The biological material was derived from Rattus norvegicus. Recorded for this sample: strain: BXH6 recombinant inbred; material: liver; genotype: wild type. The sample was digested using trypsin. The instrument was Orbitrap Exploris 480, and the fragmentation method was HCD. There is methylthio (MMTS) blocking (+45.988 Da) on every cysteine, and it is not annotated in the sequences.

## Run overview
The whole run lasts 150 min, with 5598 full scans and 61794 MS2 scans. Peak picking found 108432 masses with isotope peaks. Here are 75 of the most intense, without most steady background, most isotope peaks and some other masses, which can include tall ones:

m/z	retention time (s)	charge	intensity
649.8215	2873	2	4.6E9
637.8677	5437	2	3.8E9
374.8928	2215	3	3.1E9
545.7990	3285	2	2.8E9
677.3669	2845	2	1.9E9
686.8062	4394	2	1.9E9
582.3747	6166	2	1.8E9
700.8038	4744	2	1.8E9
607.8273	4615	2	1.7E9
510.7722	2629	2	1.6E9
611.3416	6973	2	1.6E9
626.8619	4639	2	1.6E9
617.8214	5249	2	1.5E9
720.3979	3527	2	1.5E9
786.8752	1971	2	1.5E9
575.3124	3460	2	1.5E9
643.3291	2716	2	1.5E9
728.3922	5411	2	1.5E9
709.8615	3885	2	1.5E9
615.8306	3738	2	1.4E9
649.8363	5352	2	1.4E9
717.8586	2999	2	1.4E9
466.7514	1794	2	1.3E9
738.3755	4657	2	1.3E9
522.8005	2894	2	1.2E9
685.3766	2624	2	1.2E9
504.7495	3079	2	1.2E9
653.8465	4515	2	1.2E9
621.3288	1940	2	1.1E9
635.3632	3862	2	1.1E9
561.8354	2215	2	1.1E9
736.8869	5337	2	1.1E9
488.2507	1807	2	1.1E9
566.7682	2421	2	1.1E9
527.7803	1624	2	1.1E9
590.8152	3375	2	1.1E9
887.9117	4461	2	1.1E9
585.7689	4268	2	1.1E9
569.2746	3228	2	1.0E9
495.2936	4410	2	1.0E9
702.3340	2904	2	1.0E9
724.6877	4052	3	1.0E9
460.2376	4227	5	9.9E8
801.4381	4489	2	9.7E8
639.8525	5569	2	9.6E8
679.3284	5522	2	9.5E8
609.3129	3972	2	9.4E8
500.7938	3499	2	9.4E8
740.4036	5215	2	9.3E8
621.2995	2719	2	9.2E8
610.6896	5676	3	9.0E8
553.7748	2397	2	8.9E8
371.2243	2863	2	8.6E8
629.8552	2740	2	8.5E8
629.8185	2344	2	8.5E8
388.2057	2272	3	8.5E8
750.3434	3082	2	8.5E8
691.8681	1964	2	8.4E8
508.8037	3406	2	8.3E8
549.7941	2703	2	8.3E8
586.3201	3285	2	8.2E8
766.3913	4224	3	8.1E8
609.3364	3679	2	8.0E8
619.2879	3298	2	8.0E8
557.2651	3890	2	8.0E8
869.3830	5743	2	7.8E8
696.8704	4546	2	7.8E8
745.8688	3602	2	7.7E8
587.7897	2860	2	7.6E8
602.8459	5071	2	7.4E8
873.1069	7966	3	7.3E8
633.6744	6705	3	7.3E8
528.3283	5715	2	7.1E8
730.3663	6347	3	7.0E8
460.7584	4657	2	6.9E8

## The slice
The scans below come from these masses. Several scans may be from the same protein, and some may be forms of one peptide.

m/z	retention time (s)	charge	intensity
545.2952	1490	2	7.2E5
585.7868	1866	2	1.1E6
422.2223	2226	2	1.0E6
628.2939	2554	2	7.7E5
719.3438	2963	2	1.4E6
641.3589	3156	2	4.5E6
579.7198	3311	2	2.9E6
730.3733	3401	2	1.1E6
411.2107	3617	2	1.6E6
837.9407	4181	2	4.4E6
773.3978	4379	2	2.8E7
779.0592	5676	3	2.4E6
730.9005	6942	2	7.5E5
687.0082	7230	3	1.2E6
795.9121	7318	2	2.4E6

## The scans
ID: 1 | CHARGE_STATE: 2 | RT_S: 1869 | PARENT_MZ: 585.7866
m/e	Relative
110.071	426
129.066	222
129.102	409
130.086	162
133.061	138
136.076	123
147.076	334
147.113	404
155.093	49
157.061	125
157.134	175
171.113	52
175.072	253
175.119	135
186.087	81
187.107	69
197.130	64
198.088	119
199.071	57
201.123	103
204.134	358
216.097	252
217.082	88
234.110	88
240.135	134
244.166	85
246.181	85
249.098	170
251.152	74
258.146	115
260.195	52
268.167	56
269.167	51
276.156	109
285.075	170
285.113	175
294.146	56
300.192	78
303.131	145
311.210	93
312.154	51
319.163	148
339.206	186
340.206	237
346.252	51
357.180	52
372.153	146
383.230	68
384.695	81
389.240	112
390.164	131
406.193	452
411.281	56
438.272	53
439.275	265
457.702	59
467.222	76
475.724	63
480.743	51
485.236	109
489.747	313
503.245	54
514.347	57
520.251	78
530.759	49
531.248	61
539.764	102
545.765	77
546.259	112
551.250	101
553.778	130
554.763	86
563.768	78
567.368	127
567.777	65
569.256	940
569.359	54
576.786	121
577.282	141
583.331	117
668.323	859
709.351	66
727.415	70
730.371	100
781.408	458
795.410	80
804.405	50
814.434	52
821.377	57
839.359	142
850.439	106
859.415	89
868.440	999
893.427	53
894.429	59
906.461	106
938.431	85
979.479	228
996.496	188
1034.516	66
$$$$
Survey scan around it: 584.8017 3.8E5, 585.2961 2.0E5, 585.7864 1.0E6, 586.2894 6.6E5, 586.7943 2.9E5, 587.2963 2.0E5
Ions assigned: y1 +K (147.113), y2 +G (204.134), y3 +D (319.163), y4 +S (406.193), y5 +Y (569.256), y6 +V (668.323), y7 +L (781.408), y8 +S (868.440), y9 +Q (996.496), b2 +SS (175.072), b3 +Q (303.131), b4 +S (390.164), b5 +L (503.245), y1-H2O (129.102), y1-NH3 (130.086), y2-NH3 (187.107), y5-H2O (551.250), y9-NH3 (979.479), y9-H2O^2 (489.747), b2-H2O (157.061), b4-H2O (372.153), b5-H2O (485.236), a2 (147.076), internal SQ-H2O (198.088), internal SL (201.123), internal SQ (216.097), internal SLV (300.192), Y immonium (136.076)
Top candidate: SSQSLVYSDGK
Match probability: 99%
Protein: Ig-like domain-containing protein (A0ABK0KZ09)

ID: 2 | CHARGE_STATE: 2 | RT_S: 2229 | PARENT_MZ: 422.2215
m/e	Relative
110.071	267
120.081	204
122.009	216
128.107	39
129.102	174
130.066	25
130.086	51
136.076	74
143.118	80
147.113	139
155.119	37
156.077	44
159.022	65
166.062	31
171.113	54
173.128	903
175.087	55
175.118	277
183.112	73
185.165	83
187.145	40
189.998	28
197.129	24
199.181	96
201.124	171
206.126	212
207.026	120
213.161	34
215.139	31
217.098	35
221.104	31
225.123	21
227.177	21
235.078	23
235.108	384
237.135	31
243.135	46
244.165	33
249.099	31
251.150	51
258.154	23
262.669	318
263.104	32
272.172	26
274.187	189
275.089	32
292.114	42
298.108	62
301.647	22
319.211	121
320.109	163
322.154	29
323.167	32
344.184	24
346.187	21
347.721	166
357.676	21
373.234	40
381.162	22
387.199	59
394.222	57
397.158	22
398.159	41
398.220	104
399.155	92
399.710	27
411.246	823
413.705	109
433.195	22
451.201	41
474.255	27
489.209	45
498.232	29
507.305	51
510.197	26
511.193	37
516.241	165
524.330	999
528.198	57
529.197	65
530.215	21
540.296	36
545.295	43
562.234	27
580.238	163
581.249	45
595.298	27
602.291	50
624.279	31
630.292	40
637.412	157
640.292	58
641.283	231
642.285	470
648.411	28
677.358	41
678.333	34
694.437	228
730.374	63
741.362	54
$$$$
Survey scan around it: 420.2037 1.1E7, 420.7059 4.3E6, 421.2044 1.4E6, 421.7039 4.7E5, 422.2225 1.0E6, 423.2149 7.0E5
Ions assigned: y1 +R (175.118), y2 +V (274.187), y3 +H (411.246), y4 +I (524.330), y4^2 (262.669), y5 +I (637.412), y5^2 (319.211), y6 +G (694.437), y6^2 (347.721), b2 +CG (207.026), b3 +I (320.109), b4 +I (433.195), y3-NH3 (394.222), y4-NH3 (507.305), a1 (122.009), a3 (292.114), precursor-NH3^2 (413.705), internal GI-CO (143.118), internal GI (171.113), internal II-CO (199.181), internal II (227.177), internal HV (237.135), internal IH (251.150), H immonium (110.071)
Top candidate: CGIIHVR
Match probability: 99%
Protein: Arsenite-resistance protein 2 (Srrt, A0A8I6AM26)

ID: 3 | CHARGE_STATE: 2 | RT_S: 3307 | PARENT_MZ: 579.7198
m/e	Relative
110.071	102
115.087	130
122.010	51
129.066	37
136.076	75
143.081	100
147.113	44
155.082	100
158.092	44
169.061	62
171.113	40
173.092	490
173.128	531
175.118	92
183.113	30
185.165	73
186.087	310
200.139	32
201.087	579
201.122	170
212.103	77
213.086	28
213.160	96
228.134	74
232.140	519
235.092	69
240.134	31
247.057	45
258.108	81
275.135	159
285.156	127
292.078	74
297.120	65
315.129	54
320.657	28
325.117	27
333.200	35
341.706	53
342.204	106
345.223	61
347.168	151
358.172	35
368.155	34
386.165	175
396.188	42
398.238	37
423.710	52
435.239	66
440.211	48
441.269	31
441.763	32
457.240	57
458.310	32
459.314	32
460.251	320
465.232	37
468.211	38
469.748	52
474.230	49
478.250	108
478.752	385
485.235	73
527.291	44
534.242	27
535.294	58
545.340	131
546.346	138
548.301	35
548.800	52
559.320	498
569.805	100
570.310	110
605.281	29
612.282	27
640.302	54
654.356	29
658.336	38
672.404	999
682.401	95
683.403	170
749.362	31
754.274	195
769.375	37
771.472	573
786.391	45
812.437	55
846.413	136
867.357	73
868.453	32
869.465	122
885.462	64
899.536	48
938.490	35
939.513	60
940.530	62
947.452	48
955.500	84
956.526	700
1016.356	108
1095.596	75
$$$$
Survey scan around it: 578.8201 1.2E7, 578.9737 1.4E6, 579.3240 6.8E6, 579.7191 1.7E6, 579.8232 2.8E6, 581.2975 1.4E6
Ions assigned: y1 +K (147.113), y4 +EEE (534.242), y5 +A (605.281), y6 +C (754.274), y7 +I (867.357), y8 +C (1016.356), b2 +AA (143.081), b3 +C (292.078), a2 (115.087)
Top candidate: AACICAEEEK
Match probability: 90%
Protein: Similar to phospholipase A2, group XIIB, isoform CRA_c (Pla2g12b, A6K3U7)

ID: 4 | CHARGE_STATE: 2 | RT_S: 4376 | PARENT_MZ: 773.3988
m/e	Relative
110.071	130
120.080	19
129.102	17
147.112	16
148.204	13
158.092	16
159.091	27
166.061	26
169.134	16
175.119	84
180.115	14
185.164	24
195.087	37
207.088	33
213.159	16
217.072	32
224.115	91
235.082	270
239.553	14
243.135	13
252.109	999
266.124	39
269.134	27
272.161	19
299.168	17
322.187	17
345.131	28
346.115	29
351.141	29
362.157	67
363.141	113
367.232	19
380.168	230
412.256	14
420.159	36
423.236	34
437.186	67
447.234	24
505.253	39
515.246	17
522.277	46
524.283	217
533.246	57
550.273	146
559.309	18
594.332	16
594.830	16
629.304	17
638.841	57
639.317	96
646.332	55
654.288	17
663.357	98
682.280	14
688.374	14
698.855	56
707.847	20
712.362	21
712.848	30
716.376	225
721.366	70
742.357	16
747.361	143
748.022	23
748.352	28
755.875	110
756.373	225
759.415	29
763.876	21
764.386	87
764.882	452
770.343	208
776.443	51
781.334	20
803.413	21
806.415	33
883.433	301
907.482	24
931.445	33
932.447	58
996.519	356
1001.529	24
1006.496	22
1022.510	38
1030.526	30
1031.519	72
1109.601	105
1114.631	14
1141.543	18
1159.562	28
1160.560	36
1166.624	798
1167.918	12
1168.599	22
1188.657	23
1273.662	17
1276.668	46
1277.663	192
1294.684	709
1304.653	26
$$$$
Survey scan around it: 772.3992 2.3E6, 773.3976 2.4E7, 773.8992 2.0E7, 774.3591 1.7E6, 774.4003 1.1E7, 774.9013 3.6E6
Ions assigned: y1 +R (175.119), y2 +F (322.187), y3 +T (423.236), y4 +T (524.283), y5 +D (639.317), y7 +LM (883.433), y8 +L (996.519), y9 +L (1109.601), y10 +G (1166.624), y11 +Q (1294.684), y12^2 +H (716.376), b2 +NH (252.109), b3 +Q (380.168), b4 +G (437.186), b5 +L (550.273), b6 +L (663.357), b7 +L (776.443), b8 +M (907.482), b9 +D (1022.510), y1-NH3 (158.092), y11-H2O (1276.668), y11-NH3 (1277.663), y11-H2O^2 (638.841), b2-NH3 (235.082), b3-H2O (362.157), b3-NH3 (363.141), b4-NH3 (420.159), b5-NH3 (533.246), b6-NH3 (646.332), b7-NH3 (759.415), a2 (224.115), a5 (522.277), precursor-H2O^2 (764.386), precursor-NH3^2 (764.882), internal HQ (266.124), internal QGLL (412.256), H immonium (110.071), F immonium (120.080)
Top candidate: NHQGLLLMDTTFR
Match probability: 99%
Protein: Pyruvate carboxylase, mitochondrial (Pc, P52873)

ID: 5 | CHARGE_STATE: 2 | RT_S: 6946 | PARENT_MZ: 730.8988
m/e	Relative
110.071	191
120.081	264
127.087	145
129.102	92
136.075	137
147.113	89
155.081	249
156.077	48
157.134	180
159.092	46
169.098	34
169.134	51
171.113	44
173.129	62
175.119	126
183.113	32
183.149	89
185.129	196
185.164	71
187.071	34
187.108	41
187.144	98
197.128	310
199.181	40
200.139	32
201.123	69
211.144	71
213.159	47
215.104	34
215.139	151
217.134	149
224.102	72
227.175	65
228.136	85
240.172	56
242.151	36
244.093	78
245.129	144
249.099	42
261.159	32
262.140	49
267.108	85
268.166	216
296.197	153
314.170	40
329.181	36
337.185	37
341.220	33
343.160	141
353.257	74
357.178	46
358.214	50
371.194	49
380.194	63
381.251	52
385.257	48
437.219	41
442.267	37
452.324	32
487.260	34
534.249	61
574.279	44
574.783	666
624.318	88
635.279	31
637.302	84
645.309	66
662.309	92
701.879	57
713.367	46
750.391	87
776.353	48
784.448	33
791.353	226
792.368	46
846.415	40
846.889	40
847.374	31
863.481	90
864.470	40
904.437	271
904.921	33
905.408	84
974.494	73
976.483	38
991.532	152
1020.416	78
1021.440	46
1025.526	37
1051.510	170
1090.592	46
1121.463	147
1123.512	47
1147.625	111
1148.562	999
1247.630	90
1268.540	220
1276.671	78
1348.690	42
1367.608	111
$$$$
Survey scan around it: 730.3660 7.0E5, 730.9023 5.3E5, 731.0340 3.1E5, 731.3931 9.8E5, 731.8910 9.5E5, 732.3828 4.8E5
Ions assigned: y1 +K (147.113), y2 +D (262.140), y5 +CLI (637.302), y6 +L (750.391), y7 +L (863.481), y8 +Q (991.532), y9 +V (1090.592), y10 +G (1147.625), y11 +E (1276.671), b2 +LA (185.129), b3 +E (314.170), b4 +G (371.194), y1-H2O (129.102), y8-NH3 (974.494), y8-H2O^2 (487.260), a2 (157.134)
Top candidate: LAEGVQLLCLIDK
Match probability: 90%
Protein: WD repeat domain 11 (Wdr11, A0A8I6ACB1)
Another precursor seems to contribute: ITVPFLEQCPIR/2 at m/z 731.39, with y1 (175.119), b2 (215.139), y3 (385.257), y5 (662.309), y6 (791.353), y7 (904.437), y8 (1051.510), y9 (1148.562), y10 (1247.630)

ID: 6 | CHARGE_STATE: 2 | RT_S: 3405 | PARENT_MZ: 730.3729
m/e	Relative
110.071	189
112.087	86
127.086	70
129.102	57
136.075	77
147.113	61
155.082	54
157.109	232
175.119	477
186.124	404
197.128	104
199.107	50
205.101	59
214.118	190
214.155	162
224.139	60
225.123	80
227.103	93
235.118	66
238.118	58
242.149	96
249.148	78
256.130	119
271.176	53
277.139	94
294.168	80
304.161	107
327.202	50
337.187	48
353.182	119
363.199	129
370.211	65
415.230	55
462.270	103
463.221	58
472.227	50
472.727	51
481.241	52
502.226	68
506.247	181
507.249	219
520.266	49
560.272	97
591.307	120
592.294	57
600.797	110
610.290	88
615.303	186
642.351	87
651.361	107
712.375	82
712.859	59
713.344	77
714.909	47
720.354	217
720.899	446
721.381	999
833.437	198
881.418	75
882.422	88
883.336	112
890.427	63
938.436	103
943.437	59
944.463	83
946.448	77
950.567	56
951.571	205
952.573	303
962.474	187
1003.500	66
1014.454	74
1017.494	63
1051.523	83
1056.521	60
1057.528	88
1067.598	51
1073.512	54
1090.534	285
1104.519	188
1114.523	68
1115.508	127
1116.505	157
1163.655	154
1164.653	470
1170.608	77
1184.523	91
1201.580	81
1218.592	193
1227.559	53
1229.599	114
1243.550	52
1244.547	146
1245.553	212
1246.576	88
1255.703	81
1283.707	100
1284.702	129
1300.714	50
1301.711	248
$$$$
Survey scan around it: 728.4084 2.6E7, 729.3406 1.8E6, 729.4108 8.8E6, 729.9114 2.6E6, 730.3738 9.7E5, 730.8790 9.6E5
Ions assigned: y1 +R (175.119), y3 +ST (363.199), y4 +V (462.270), y5 +E (591.307), y6 +E (720.354), y7 +L (833.437), y8 +E (962.474), y9 +Q (1090.534), y10 +Q (1218.592), b2 +QL (242.149), b3 +Q (370.211), y1-H2O (157.109), y8-H2O (944.463), y9-NH3 (1073.512), y10-NH3 (1201.580), y10-H2O^2 (600.797), b2-H2O (224.139), b2-NH3 (225.123), b3-NH3 (353.182), b4-NH3 (481.241), b5-NH3 (610.290), a2 (214.155), precursor-H2O^2 (721.381), R-NH3 immonium (112.087)
Top candidate: QLQQELEEVSTR
Match probability: 99%
Protein: Apolipoprotein A-V (Apoa5, Q9QUH3)

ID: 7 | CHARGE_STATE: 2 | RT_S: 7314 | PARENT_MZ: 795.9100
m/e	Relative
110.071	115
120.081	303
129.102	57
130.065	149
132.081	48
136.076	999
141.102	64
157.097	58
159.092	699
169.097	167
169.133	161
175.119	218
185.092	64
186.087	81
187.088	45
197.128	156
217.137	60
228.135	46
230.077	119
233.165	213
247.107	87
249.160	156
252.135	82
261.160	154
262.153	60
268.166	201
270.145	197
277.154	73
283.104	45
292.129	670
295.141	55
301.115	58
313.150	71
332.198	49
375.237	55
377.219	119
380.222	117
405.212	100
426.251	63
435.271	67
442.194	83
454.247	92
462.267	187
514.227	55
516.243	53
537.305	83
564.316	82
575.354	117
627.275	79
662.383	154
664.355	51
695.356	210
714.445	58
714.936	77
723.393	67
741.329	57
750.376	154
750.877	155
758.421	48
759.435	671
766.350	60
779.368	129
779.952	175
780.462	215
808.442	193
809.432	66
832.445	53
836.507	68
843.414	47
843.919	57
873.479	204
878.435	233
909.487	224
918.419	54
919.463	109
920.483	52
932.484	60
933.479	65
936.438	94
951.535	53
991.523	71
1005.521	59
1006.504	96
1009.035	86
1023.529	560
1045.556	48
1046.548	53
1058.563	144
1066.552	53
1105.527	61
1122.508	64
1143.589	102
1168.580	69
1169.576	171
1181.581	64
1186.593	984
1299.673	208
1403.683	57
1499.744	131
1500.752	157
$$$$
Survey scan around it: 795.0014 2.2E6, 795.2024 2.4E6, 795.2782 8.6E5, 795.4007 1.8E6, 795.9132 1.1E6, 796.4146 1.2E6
Ions assigned: y1 +R (175.119), y3 +FI (435.271), y4 +E (564.316), y5 +M (695.356), y6 +L (808.442), y7 +T (909.487), y8 +N (1023.529), y9 +Y (1186.593), y10 +I (1299.673), b3 +GAY (292.129), b4 +I (405.212), y8-H2O (1005.521), y8-NH3 (1006.504), y9-H2O (1168.580), y9-NH3 (1169.576), b8-H2O (878.435), a4 (377.219), F immonium (120.081), Y immonium (136.076)
Top candidate: GAYIYNTLMEFIR
Match probability: 99%
Protein: Threonine--tRNA ligase 1, cytoplasmic (Tars1, Q5XHY5)

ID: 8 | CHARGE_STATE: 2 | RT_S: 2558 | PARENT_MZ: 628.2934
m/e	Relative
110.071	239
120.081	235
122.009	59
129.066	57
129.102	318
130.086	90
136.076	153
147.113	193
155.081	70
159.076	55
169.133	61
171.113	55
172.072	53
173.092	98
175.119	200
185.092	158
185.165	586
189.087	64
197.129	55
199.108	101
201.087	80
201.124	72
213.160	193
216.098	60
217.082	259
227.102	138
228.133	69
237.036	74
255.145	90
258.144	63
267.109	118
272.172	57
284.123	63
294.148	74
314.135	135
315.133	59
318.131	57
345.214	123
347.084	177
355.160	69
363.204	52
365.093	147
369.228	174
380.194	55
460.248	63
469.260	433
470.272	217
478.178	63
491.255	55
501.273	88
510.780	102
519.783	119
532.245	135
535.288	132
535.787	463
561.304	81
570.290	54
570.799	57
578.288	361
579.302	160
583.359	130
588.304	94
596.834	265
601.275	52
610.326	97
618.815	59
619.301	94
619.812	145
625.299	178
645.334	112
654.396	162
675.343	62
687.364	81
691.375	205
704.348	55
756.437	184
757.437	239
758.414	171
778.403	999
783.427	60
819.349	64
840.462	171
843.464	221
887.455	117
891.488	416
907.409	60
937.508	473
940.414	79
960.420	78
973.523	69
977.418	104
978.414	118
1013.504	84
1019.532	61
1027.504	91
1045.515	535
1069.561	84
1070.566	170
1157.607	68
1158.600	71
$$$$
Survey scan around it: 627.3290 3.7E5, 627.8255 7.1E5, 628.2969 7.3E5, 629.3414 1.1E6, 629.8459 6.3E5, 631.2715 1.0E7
Ions assigned: y1 +R (175.119), y4 +QST (491.255), y5 +S (578.288), y6 +L (691.375), y7 +S (778.403), y8 +I (891.488), b2 +CS (237.036), b3 +Q (365.093), b4 +I (478.178), y9-H2O^2 (501.273), b3-H2O (347.084), a1 (122.009)
Top candidate: CSQISLSQSTR
Match probability: 99%
Protein: Exopolyphosphatase PRUNE1 (Prune1, Q6AYG3)

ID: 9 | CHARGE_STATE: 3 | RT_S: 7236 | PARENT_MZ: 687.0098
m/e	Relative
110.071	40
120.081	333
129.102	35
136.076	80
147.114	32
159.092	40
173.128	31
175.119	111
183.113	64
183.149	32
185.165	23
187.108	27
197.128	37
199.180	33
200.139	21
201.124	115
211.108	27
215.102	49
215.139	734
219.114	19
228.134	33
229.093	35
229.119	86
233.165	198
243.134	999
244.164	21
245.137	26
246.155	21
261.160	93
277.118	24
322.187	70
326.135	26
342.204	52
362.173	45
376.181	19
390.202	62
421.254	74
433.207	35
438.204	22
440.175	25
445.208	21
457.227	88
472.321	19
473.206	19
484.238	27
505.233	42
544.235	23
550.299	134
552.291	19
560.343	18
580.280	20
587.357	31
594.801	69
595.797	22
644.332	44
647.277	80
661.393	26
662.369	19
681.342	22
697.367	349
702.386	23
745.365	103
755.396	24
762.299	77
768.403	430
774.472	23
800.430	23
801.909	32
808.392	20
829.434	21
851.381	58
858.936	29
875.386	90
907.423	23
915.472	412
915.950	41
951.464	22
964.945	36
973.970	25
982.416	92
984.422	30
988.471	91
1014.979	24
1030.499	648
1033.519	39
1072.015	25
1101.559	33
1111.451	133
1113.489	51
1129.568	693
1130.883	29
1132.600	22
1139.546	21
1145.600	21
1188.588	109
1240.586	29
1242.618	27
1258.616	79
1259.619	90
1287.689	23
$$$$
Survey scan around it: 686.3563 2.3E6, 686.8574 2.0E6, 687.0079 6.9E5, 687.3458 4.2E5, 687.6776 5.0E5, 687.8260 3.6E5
Ions assigned: y1 +R (175.119), y5 (647.277), y6 +D (762.299), y7 +I (875.386), y7^2 (438.204), y8 +L (988.471), y9 +L (1101.559), y10 +S (1188.588), y10^2 (594.801), y11^2 +V (644.332), y13^2 +DS (745.365), y14^2 +L (801.909), y15^2 +N (858.936), y16^2 +N (915.950), b2 +LD (229.119), y16-NH3^2 (907.423), y17-NH3^2 (964.945), b2-H2O (211.108), b3-NH3 (326.135), b4-NH3 (440.175), a2 (201.124), H immonium (110.071)
Top candidate: LDNNLDSVSLLIDHVCSR
Match probability: 90%
Protein: WD repeat-containing protein 26 (Wdr26, F1LTR1)
Another precursor seems to contribute: LEVDFAFEVFR/2 at m/z 686.36, with b2 (243.134), y2 (322.187), b3 (342.204), y3 (421.254), y4 (550.299), y5 (697.367), y6 (768.403), y7 (915.472), y8 (1030.499), y9 (1129.568), y10 (1258.616)

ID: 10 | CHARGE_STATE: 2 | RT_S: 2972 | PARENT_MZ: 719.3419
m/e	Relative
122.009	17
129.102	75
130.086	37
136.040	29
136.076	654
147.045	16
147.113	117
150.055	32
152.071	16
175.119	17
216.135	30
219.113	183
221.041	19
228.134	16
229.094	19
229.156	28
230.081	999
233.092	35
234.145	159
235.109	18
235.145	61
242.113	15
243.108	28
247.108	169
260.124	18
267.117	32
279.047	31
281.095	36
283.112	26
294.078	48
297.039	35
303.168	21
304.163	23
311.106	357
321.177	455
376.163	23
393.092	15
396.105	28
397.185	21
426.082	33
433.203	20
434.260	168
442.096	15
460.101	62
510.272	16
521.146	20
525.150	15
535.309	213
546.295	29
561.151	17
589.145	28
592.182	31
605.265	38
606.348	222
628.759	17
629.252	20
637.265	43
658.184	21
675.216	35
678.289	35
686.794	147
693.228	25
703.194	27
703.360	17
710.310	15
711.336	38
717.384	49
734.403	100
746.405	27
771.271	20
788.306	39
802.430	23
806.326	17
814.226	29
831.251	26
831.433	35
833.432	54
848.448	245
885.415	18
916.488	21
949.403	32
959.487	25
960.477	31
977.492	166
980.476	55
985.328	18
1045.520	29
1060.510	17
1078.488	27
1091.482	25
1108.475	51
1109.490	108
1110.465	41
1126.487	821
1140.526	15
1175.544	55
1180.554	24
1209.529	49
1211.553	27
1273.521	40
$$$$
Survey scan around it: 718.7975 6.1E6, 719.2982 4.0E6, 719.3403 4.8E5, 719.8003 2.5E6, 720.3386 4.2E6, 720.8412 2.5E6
Ions assigned: y1 +K (147.113), y6 (703.360), y7 +V (802.430), y9 +EE (1060.510), y10 +D (1175.544), y1-H2O (129.102), y1-NH3 (130.086), a2 (235.145), Y immonium (136.076)
Top candidate: VYDEEVEDQALK
Match probability: 90%
Protein: WASH complex subunit 2 (Washc2, Q80X08)
Another precursor seems to contribute: YM(+15.99)CENQATISSK/2 at m/z 718.80, with y2 (234.145), b2 (311.106), y3 (321.177), y4 (434.260), b3 (460.101), y5 (535.309), b4 (589.145), y6 (606.348), y7 (734.403), b6 (831.251), y8 (848.448), y9 (977.492), y10 (1126.487), y11 (1273.521)

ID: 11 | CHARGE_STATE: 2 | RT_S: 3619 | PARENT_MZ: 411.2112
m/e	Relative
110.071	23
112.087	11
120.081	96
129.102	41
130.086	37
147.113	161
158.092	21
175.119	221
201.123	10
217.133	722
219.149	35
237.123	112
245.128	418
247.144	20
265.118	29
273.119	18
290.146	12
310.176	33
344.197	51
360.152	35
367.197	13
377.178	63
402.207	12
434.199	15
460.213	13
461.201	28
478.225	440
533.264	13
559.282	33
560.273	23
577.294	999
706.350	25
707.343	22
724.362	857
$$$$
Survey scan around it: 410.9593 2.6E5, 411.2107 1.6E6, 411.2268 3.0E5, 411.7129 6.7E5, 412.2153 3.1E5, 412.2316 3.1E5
Ions assigned: y1 +R (175.119), y3 +DS (377.178), y5 +LS (577.294), b2 +FP (245.128), b5 +LSD (560.273), y1-NH3 (158.092), y3-NH3 (360.152), y5-H2O (559.282), a2 (217.133), precursor-H2O^2 (402.207), internal LS (201.123), R-NH3 immonium (112.087), F immonium (120.081)
Top candidate: FPLSDSR
Match probability: 35%
Alternatives: PFLSDSR (prob. 35%); PFSTVDR (prob. 15%); something else (prob. 15%)
Protein: Butyrophilin-like 2 (Btnl2, A0ABK0L490), if the peptide is right

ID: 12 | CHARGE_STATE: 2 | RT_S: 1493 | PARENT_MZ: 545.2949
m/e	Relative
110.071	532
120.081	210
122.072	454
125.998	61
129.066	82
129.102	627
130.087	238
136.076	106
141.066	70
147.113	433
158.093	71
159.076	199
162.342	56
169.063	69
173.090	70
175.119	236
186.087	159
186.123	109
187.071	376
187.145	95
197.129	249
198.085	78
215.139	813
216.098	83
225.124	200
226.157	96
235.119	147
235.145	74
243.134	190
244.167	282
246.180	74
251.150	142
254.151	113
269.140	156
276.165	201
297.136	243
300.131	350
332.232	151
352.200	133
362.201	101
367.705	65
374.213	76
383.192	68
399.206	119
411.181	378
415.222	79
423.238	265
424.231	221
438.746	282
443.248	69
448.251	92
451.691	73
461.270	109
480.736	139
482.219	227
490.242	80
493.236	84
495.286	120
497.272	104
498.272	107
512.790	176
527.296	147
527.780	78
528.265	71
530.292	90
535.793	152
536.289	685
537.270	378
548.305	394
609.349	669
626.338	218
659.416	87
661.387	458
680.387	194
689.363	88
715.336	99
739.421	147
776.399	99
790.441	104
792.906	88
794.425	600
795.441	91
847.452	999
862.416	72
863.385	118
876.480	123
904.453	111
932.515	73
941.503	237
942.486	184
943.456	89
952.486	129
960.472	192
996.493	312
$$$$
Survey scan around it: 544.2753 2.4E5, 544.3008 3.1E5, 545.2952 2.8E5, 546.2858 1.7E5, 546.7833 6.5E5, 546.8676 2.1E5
Ions assigned: y1 +K (147.113), y3 +GK (332.232), y4 +E (461.270), y5 +S (548.305), y6 +L (661.387), y7 +E (790.441), y8 +G (847.452), y8^2 (424.231), b2 +EL (243.134), y1-H2O (129.102), y1-NH3 (130.087), y5-H2O (530.292), y8-H2O^2 (415.222), b2-H2O (225.124), a2 (215.139), precursor-H2O^2 (536.289)
Top candidate: ELGELSEGKK
Match probability: 99%
Protein: 15-oxoprostaglandin 13-reductase (Ptgr3, D4A264)

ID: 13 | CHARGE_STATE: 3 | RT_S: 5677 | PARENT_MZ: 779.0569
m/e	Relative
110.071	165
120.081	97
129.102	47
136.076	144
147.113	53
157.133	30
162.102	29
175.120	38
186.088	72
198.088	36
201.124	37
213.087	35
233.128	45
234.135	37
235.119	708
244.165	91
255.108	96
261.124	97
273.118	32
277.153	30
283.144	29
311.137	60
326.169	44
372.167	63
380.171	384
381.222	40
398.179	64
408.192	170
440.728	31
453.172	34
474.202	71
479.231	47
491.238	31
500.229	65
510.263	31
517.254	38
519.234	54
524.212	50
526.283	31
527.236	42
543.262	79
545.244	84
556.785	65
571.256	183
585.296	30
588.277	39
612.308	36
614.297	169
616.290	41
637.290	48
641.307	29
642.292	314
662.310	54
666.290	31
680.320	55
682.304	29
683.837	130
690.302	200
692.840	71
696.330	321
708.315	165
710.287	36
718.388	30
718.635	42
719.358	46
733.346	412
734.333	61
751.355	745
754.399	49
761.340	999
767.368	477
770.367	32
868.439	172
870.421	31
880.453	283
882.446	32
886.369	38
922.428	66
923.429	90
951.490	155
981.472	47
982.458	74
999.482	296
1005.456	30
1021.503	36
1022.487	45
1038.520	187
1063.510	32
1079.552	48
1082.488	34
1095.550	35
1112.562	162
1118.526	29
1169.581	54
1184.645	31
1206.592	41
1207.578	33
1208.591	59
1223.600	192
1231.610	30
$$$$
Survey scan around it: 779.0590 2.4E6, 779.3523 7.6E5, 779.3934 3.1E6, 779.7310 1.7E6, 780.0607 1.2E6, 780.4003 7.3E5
Ions assigned: y1 +K (147.113), y2 +P (244.165), y3 +H (381.222), y4 +E (510.263), y6 +GE (696.330), y7 +A (767.368), y8 +I (880.453), y8^2 (440.728), y9 +A (951.490), y10 +S (1038.520), y12 +GQ (1223.600), y12^2 (612.308), b3 +LPD (326.169), b5 +LS (526.283), b7 +LD (754.399), b8 +N (868.439), b9 +M (999.482), b10 +I (1112.562), b11 +G (1169.581), y1-H2O (129.102), y10-NH3 (1021.503), b9-H2O (981.472), b9-NH3 (982.458), b10-NH3 (1095.550), internal GQS-H2O (255.108), internal GQS (273.118), internal GEEH (453.172), internal LDNM (474.202), H immonium (110.071)
Top candidate: LPDLSLDNMIGQSAIAGEEHPK
Match probability: 98%
Protein: WD repeat domain 11 (Wdr11, A0A8I6ACB1)

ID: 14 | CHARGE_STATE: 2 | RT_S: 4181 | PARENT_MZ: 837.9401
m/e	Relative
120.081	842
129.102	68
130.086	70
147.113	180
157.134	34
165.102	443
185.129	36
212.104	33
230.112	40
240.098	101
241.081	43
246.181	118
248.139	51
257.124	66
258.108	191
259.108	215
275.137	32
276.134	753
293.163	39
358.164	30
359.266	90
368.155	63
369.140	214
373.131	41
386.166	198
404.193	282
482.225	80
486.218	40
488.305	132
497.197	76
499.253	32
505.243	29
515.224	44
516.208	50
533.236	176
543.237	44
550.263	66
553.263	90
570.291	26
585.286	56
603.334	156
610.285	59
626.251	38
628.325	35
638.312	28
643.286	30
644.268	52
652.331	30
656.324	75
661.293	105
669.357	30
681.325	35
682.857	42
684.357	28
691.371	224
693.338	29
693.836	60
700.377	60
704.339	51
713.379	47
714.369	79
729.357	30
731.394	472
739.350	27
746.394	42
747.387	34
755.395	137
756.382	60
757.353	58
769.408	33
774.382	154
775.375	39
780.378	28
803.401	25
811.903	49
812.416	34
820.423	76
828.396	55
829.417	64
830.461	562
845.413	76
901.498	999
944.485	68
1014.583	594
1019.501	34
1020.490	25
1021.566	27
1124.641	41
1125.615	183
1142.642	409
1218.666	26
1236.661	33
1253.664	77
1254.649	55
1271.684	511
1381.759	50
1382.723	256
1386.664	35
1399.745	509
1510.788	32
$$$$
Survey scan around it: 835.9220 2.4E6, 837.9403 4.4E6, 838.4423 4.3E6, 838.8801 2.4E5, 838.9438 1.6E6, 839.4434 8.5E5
Ions assigned: y1 +K (147.113), y2 +V (246.181), y3 +L (359.266), y4 +E (488.305), y5 +D (603.334), y6 +Q (731.394), y7 +V (830.461), y8 +A (901.498), y9 +L (1014.583), y10 +Q (1142.642), y11 +E (1271.684), y12 +Q (1399.745), y12^2 (700.377), b2 +FQ (276.134), b3 +Q (404.193), b4 +E (533.236), b5 +Q (661.293), b6 +L (774.382), b7 +A (845.413), b8 +V (944.485), y1-H2O (129.102), y1-NH3 (130.086), y6-H2O (713.379), y6-NH3 (714.369), y10-H2O (1124.641), y10-NH3 (1125.615), y11-H2O (1253.664), y11-NH3 (1254.649), y12-NH3 (1382.723), y12-H2O^2 (691.371), y13-H2O^2 (755.395), b2-NH3 (259.108), b4-H2O (515.224), b4-NH3 (516.208), b5-H2O (643.286), b5-NH3 (644.268), b6-NH3 (757.353), b7-NH3 (828.396), a2 (248.139), a4 (505.243), internal LA-CO (157.134), internal LA (185.129), internal QE-CO (230.112), internal QE-H2O (240.098), internal QQ (257.124), internal QE (258.108), internal DEL (358.164), internal QQE-H2O (368.155), internal QQE (386.166), internal QDEL (486.218), internal QEQL (499.253), F immonium (120.081)
Top candidate: FQQEQLAVQDELVK
Match probability: 99%
Protein: MICOS complex subunit Mic25 (Chchd6, D4A7N1)

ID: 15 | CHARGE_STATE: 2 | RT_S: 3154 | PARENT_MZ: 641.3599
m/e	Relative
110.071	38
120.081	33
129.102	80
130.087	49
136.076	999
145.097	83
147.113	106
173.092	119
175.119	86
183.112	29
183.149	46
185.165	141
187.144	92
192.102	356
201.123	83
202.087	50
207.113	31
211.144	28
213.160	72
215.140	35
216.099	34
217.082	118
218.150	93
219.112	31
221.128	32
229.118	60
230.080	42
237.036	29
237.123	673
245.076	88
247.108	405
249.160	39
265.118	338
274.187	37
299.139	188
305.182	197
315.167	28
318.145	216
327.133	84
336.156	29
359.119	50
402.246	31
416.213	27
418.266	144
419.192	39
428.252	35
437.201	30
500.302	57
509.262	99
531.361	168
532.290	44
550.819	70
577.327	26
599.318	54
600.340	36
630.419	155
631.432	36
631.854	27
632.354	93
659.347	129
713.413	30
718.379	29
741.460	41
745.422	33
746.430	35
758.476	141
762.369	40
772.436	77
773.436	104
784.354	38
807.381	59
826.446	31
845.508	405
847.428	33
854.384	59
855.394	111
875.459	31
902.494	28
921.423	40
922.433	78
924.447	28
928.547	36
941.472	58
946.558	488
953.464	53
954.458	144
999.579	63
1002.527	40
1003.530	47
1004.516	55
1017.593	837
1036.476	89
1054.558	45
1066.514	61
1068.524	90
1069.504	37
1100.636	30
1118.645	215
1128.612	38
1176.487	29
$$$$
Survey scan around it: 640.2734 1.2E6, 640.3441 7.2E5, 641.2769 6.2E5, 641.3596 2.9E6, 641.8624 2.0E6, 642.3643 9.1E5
Ions assigned: y1 +K (147.113), y2 +A (218.150), y3 +S (305.182), y4 +L (418.266), y6 +VL (630.419), y7 +Q (758.476), y8 +S (845.508), y9 +T (946.558), y10 +A (1017.593), y11 +T (1118.645), b2 +YT (265.118), b3 +A (336.156), b4 +T (437.201), y1-H2O (129.102), y1-NH3 (130.087), y2-NH3 (201.123), y9-H2O (928.547), y10-H2O (999.579), y11-H2O (1100.636), y11-H2O^2 (550.819), b2-H2O (247.108), b3-H2O (318.145), b4-H2O (419.192), a2 (237.123), precursor-H2O^2 (632.354), internal TA-CO (145.097), internal TA (173.092), internal VL-CO (185.165), internal VL (213.160), internal SQ (216.099), internal SQV (315.167), internal TSQV (416.213), internal SQVL (428.252), Y immonium (136.076)
Top candidate: YTATSQVLLSAK
Match probability: 99%
Protein: Igh-6 protein (Igh-6, Q569B3)

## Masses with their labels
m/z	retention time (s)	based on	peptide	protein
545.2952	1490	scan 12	ELGELSEGKK	Ptgr3
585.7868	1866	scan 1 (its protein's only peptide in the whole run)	SSQSLVYSDGK	Ig-like domain-containing protein (A0ABK0KZ09) (rests on one peptide)
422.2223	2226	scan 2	CGIIHVR	Srrt
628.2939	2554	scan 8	CSQISLSQSTR	Prune1
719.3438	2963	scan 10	VYDEEVEDQALK	Washc2
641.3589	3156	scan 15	YTATSQVLLSAK	Igh-6
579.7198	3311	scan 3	AACICAEEEK	Pla2g12b
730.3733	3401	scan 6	QLQQELEEVSTR	Apoa5
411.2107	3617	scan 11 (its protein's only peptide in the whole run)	FPLSDSR (only a guess)	Btnl2, if the peptide is right (rests on one peptide)
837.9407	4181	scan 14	FQQEQLAVQDELVK	Chchd6
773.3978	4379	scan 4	NHQGLLLMDTTFR	Pc
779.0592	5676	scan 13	LPDLSLDNMIGQSAIAGEEHPK	Wdr11
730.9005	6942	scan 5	LAEGVQLLCLIDK	Wdr11
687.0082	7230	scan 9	LDNNLDSVSLLIDHVCSR	Wdr26
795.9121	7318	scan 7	GAYIYNTLMEFIR	Tars1

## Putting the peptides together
- Scans 5 and 13: 2 peptides of WD repeat domain 11 (Wdr11, A0A8I6ACB1). These scans cover residues 422-443 and 1063-1075 of its 1224 residues.